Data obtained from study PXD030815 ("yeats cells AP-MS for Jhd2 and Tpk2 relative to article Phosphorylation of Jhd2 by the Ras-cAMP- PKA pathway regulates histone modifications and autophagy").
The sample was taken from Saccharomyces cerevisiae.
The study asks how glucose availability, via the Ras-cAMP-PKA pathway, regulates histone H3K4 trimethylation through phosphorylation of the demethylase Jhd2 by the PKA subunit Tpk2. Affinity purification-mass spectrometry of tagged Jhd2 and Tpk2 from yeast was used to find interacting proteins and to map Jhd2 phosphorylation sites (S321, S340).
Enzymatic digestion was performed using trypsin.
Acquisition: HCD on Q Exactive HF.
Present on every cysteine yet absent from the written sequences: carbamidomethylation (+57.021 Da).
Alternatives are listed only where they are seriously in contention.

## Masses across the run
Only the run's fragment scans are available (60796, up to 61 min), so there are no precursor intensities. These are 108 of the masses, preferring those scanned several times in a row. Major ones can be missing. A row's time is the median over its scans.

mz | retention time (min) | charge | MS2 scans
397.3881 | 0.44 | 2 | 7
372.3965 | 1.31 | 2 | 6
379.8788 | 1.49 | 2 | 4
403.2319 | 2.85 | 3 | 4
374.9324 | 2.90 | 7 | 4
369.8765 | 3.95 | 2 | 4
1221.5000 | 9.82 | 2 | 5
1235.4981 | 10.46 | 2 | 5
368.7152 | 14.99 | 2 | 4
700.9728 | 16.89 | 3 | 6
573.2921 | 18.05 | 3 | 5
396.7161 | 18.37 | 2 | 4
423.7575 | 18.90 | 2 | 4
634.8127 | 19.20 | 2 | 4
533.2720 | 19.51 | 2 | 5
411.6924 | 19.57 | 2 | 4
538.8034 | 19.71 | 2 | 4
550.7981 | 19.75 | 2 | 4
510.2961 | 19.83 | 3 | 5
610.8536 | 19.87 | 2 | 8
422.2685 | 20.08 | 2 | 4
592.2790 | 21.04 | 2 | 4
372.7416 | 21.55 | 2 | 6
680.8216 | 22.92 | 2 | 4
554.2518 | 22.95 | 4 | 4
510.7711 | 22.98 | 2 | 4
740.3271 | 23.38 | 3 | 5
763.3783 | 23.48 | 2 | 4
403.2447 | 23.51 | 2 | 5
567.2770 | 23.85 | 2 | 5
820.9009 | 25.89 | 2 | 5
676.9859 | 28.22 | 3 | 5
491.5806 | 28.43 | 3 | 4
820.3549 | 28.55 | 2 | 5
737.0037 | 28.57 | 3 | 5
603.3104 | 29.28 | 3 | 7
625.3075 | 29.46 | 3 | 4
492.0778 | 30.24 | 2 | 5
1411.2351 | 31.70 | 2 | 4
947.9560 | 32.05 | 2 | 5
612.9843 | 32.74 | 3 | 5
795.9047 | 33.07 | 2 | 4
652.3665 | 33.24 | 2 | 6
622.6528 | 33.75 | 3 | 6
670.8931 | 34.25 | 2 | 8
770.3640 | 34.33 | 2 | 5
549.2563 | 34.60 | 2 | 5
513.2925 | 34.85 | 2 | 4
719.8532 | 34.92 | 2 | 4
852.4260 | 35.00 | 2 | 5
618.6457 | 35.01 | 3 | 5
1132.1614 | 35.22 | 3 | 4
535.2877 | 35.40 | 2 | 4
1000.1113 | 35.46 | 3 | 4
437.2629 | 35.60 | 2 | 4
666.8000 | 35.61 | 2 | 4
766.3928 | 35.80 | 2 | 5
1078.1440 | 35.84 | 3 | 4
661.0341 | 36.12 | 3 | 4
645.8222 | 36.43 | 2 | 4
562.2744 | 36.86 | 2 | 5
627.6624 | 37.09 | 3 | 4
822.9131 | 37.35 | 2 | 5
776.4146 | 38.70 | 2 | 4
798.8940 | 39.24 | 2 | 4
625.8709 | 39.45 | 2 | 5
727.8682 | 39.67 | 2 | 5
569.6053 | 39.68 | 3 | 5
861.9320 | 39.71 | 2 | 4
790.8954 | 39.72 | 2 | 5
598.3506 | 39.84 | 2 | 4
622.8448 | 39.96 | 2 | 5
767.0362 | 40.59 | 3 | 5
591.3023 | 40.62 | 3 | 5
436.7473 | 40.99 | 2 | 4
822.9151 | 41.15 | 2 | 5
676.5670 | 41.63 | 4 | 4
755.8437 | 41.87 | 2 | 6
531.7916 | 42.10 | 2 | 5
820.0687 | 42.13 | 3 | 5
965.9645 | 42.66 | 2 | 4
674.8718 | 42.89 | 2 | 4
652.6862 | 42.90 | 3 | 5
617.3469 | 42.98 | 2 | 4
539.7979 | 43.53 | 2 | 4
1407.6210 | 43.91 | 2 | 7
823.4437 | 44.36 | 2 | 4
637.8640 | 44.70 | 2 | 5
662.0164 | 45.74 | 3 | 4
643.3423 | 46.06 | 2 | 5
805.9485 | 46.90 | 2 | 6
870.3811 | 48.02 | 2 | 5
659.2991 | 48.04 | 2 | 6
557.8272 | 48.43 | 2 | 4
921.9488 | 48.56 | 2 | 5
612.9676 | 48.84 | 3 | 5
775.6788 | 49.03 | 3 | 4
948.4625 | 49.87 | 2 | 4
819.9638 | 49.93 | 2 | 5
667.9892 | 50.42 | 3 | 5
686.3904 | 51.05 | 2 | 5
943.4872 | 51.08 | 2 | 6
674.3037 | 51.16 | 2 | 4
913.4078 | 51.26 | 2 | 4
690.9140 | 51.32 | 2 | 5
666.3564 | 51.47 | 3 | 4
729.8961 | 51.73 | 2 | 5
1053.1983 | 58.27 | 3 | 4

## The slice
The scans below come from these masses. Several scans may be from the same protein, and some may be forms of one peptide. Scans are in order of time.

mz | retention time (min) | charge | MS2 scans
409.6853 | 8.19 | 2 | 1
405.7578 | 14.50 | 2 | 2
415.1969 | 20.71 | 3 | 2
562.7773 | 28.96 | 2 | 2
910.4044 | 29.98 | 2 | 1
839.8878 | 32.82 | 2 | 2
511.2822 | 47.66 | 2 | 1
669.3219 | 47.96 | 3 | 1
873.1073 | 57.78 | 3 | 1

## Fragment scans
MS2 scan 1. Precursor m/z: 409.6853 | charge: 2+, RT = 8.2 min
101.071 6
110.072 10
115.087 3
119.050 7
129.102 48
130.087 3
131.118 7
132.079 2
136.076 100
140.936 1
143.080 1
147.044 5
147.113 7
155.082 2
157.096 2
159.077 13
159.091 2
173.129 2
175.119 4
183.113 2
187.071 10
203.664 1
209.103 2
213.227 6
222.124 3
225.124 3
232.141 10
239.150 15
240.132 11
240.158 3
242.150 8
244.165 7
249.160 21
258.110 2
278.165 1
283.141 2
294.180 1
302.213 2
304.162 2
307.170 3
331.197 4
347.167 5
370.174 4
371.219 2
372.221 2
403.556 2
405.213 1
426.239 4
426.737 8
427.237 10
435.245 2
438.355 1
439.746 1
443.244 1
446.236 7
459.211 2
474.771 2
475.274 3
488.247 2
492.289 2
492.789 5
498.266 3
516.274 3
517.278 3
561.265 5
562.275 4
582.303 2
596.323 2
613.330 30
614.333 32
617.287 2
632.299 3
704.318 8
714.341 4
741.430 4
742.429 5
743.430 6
Candidate: DAADVN[Deamidated]GR, 0.90
Peak assignments: a2 = 159.077; y1 = 175.119; b2 = 187.071; y2 = 232.141; b3 = 258.110; y3 = 347.167; y4 = 446.236; y5 = 561.265; y6 = 632.299

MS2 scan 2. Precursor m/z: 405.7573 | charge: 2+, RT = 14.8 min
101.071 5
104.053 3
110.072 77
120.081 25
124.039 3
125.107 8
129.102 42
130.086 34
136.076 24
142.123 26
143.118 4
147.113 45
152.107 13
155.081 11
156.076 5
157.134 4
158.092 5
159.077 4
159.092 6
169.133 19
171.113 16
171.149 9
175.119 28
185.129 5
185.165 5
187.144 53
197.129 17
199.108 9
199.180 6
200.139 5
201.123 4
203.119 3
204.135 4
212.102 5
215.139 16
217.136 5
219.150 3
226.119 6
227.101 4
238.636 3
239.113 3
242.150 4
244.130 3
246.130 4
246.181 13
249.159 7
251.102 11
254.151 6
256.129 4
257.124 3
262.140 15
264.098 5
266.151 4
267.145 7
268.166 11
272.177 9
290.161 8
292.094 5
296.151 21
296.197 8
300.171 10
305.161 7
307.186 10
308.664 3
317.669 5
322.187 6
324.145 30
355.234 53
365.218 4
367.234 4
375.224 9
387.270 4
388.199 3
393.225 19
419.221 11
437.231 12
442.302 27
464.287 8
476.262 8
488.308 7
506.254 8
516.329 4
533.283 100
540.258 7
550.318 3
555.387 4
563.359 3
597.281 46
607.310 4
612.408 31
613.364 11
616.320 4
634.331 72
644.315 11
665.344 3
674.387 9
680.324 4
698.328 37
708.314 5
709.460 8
Candidate: TPGLPVVK, 0.99
Peak assignments: y1-H2O = 129.102; y1-NH3 = 130.086; y1 = 147.113; a2 = 171.113; b2 = 199.108; y2 = 246.181; b3 = 256.129; y7 2+ = 355.234; y4 = 442.302; y5 = 555.387; y6 = 612.408; y7 = 709.460

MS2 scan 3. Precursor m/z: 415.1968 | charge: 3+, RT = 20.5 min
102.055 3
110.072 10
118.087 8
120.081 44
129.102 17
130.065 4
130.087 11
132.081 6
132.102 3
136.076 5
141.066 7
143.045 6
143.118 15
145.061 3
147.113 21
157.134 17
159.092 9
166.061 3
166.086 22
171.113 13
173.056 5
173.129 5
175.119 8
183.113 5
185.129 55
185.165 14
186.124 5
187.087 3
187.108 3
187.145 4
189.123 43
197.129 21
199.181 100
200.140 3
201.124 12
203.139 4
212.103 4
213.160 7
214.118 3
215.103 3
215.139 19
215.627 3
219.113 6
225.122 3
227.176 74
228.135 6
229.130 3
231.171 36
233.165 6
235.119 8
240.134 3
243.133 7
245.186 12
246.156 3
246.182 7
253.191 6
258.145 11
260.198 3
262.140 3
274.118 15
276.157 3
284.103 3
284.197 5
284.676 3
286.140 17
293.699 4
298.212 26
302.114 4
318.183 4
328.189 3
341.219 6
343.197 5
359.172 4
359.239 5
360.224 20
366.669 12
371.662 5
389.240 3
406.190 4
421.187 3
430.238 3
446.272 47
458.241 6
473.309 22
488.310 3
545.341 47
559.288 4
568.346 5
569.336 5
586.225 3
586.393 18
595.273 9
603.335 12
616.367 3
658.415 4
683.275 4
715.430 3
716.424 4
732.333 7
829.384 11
Candidate: IDWPHGEFDK, 0.90
Peak assignments: E immonium = 102.055; H immonium = 110.072; F immonium = 120.081; y1-H2O = 129.102; y1-NH3 = 130.087; y1 = 147.113; W immonium = 159.092; a2 = 201.124; y2 = 262.140; y6 2+ = 366.669; y7-H2O 2+ = 406.190; y5 = 595.273; y6 = 732.333; y7 = 829.384

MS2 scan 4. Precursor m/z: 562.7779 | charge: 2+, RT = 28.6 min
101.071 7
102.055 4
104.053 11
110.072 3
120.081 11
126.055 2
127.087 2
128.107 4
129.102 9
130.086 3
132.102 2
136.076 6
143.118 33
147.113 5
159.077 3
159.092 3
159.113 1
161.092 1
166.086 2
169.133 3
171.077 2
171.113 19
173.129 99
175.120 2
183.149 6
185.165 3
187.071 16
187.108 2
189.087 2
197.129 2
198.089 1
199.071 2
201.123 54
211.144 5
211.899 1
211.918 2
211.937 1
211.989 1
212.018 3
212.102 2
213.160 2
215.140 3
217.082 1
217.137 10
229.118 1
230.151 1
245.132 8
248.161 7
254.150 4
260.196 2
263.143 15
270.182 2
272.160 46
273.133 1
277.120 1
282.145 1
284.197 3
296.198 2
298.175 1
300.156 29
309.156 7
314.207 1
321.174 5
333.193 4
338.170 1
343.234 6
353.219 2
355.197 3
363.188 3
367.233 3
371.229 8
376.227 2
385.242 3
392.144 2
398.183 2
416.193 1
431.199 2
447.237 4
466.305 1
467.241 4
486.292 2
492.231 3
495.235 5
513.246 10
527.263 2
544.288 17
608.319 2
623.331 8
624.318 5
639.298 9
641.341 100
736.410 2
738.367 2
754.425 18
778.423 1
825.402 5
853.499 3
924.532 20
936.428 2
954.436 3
Candidate: GLESVFEDTK, 0.99
Peak assignments: E immonium = 102.055; F immonium = 120.081; y1-H2O = 129.102; y1-NH3 = 130.086; a2 = 143.118; y1 = 147.113; b2 = 171.113; y2-H2O = 230.151; y2 = 248.161; a3 = 272.160; b3-H2O = 282.145; b3 = 300.156; y3 = 363.188; internal FED = 392.144; y4 = 492.231; y5 = 639.298; y6 = 738.367; y7 = 825.402; y8-H2O = 936.428; y8 = 954.436

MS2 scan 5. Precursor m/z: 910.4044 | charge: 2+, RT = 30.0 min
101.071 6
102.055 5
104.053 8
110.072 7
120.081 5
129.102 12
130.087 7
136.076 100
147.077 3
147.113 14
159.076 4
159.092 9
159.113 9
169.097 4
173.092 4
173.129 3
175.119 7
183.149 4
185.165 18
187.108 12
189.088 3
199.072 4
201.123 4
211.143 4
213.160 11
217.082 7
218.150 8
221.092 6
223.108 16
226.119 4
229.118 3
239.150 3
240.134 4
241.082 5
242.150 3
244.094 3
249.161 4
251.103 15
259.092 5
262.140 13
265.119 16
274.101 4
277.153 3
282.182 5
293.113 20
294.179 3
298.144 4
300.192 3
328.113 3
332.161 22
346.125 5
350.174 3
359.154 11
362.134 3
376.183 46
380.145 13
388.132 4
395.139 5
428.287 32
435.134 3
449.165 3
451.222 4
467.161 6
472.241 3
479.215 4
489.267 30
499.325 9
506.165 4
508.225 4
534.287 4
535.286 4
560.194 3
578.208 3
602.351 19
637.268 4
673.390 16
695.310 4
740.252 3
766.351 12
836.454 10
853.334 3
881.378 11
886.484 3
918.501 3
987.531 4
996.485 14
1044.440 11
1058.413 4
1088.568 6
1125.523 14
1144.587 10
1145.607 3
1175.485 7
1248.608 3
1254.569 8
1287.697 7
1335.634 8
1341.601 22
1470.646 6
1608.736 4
Candidate: VSYESEECYALINDK, 0.99
Peak assignments: E immonium = 102.055; y1-H2O = 129.102; y1-NH3 = 130.087; Y immonium = 136.076; y1 = 147.113; a2 = 159.113; b2-H2O = 169.097; b2 = 187.108; internal ES-CO = 189.088; internal ES-H2O = 199.072; internal ES = 217.082; internal SY-CO = 223.108; internal EE-H2O = 241.082; internal SY = 251.103; internal EE = 259.092; y2 = 262.140; internal YE-CO = 265.119; internal YE = 293.113; internal ESE-H2O = 328.113; b3-H2O = 332.161; internal ESE = 346.125; b3 = 350.174; y3-NH3 = 359.154; internal SYE-H2O = 362.134; y3 = 376.183; internal SYE = 380.145; internal CYA = 395.139; a4 = 451.222; y4-NH3 = 472.241; b4 = 479.215; y4 = 489.267; internal CYAL = 508.225; y5 = 602.351; y6 = 673.390; y7 = 836.454; y8 = 996.485; y9 = 1125.523; y10 = 1254.569; y11 = 1341.601; y12 = 1470.646

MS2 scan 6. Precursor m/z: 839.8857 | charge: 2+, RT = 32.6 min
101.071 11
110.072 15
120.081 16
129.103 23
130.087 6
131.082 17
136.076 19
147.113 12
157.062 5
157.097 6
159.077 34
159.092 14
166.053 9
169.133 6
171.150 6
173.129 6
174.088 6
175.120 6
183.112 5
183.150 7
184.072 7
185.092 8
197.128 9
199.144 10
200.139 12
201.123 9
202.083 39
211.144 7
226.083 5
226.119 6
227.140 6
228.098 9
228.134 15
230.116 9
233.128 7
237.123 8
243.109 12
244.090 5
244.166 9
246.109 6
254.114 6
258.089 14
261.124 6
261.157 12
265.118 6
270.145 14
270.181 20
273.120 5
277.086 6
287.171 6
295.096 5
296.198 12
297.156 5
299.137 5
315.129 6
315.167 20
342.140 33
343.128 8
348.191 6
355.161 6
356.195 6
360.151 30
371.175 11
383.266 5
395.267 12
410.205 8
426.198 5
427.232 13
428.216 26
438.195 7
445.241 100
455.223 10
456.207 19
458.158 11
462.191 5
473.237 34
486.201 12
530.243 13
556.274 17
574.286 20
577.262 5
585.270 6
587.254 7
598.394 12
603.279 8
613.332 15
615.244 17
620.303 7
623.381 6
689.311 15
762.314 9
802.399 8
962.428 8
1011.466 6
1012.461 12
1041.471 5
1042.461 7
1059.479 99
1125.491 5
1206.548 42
Candidate: SASNIFPCIDEPSNK, 0.90
Peak assignments: F immonium = 120.081; y1-H2O = 129.103; y1-NH3 = 130.087; a2 = 131.082; y1 = 147.113; internal PS-CO = 157.097; b2 = 159.077; internal SN-CO = 174.088; internal SN-H2O = 184.072; internal PS = 185.092; internal NI-CO = 200.139; internal SN = 202.083; b3-H2O = 228.098; internal NI = 228.134; b3 = 246.109; internal PC = 258.089; y2 = 261.157; internal ASN = 273.120; internal SNI-H2O = 297.156; internal PSN = 299.137; internal SNI = 315.167; b4-H2O = 342.140; b4-NH3 = 343.128; y3 = 348.191; b4 = 360.151; internal PCI = 371.175; y4-H2O = 427.232; y4-NH3 = 428.216; y4 = 445.241; b5-H2O = 455.223; b5-NH3 = 456.207; b5 = 473.237; internal PCID = 486.201; y9 2+ = 530.243; y5-H2O = 556.274; y5 = 574.286; b6-NH3 = 603.279; internal PCIDE = 615.244; b6 = 620.303; y6 = 689.311; y7 = 802.399; y8 = 962.428; y9-H2O = 1041.471; y9-NH3 = 1042.461; y9 = 1059.479; y10 = 1206.548

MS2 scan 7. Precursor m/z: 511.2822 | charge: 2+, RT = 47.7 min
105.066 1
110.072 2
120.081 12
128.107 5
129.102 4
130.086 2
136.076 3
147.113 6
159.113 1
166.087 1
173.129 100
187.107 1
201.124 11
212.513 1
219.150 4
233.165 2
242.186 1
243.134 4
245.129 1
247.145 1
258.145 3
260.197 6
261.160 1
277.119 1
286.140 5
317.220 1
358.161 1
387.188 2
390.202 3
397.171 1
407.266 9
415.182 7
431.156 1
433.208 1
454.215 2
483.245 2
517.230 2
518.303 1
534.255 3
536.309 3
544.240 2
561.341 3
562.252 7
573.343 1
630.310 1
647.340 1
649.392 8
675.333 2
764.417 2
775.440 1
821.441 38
Candidate: SIGDLEFLK, 0.99
Peak assignments: F immonium = 120.081; y1-H2O = 129.102; y1-NH3 = 130.086; y1 = 147.113; a2 = 173.129; b2 = 201.124; internal FL-CO = 233.165; y2-H2O = 242.186; internal LE = 243.134; b3 = 258.145; y2 = 260.197; internal FL = 261.160; internal EF = 277.119; internal IGD = 286.140; internal DLE = 358.161; internal LEF = 390.202; y3 = 407.266; internal GDLE = 415.182; y4-H2O = 518.303; y4 = 536.309; y5 = 649.392; y6 = 764.417; y7 = 821.441

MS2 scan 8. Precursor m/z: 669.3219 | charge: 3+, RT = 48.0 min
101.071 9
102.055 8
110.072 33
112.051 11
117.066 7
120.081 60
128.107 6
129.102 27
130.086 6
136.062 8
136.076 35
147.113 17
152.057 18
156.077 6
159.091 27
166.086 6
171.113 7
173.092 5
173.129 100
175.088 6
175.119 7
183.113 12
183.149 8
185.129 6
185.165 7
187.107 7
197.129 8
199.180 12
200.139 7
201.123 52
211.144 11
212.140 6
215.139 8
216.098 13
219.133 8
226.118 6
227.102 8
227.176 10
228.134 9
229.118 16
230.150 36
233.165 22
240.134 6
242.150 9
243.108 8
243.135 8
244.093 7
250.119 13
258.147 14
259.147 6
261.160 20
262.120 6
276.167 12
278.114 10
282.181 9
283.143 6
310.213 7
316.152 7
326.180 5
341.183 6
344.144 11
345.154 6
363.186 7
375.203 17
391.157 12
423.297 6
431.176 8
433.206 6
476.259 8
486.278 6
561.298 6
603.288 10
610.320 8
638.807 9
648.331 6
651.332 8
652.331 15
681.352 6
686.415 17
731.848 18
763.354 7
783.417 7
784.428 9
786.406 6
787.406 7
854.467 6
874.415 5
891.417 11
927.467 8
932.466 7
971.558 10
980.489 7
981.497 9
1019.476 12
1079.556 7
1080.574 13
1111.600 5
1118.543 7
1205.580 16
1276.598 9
Candidate: SLDDIWASVQQDEESRK, 0.99
Peak assignments: Q immonium = 101.071; E immonium = 102.055; y1-H2O = 129.102; y1-NH3 = 130.086; y1 = 147.113; W immonium = 159.091; a2 = 173.129; b2-H2O = 183.113; b2 = 201.123; b3 = 316.152; internal LDD = 344.144; internal WAS = 345.154; b4 = 431.176; y10 2+ = 603.288; y11 2+ = 638.807; y5 = 648.331; y12 2+ = 731.848; y6 = 763.354; y7 = 891.417; y8 = 1019.476; y9 = 1118.543; y10 = 1205.580; y11 = 1276.598

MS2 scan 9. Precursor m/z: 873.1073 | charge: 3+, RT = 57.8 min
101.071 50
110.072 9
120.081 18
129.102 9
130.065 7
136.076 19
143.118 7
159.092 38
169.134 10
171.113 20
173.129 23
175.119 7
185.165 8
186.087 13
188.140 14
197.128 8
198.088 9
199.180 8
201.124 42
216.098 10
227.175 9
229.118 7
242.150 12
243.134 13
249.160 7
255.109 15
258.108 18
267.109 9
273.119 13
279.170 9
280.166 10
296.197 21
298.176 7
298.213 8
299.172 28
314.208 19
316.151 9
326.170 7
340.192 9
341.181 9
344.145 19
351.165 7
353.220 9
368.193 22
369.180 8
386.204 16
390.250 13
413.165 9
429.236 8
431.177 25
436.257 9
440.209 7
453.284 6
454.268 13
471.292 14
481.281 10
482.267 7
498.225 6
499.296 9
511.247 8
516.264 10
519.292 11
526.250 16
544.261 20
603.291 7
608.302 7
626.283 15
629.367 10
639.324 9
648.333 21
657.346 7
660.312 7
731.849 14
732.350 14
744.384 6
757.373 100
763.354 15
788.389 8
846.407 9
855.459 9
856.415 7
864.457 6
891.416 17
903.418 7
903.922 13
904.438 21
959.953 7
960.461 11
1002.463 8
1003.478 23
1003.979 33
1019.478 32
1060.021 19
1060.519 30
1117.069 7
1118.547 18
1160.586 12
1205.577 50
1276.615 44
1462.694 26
Against scan 8, the neutral mass is about 611.36 Da heavier. The peaks in common include scan 8's y6, y7, y8, y9, y10, y10 2+, y11 and y12 2+.
Candidate: LGQSLLSLDDIWASVQQDEESRK, 0.99
Peak assignments: Q immonium = 101.071; y1-H2O = 129.102; a2 = 143.118; W immonium = 159.092; b2 = 171.113; internal GQS-H2O = 255.109; internal GQS = 273.119; internal SLL-H2O = 296.197; b3 = 299.172; internal SLL = 314.208; internal SLD = 316.151; internal LDD = 344.145; b4-H2O = 368.193; b4-NH3 = 369.180; b4 = 386.204; y3 = 390.250; internal LSLD = 429.236; internal SLDD = 431.177; b5-H2O = 481.281; b5-NH3 = 482.267; y4 = 519.292; y10 2+ = 603.291; y5 = 648.333; y12 2+ = 731.849; y12 2+ iso1 = 732.350; y6 = 763.354; y13 2+ = 788.389; y7 = 891.416; y15 2+ = 903.418; y15 2+ iso1 = 903.922; y16 2+ = 959.953; y16 2+ iso1 = 960.461; y17 2+ = 1003.478; y17 2+ iso1 = 1003.979; y8 = 1019.478; y18 2+ = 1060.021; y18 2+ iso1 = 1060.519; y9 = 1118.547; y10 = 1205.577; y11 = 1276.615; y12 = 1462.694

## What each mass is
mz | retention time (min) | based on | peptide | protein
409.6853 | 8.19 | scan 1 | DAADVN[Deamidated]GR | TMA108
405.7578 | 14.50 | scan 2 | TPGLPVVK | TMA108
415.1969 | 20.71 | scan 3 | IDWPHGEFDK | TMA108
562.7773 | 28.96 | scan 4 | GLESVFEDTK | TMA108
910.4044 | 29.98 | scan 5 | VSYESEECYALINDK | TMA108
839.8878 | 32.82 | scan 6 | SASNIFPCIDEPSNK | TMA108
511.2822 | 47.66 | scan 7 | SIGDLEFLK | TMA108
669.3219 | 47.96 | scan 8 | SLDDIWASVQQDEESRK | TMA108
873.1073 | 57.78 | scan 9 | LGQSLLSLDDIWASVQQDEESRK | TMA108

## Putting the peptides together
- Scans 1, 2, 3, 4, 5, 6, 7, 8 and 9: 9 peptides of Protein TMA108 (TMA108, P40462). These scans cover residues 158-172, 223-231, 391-398, 445-454, 489-496, 576-590, 684-693 and 914-936 of its 946 residues.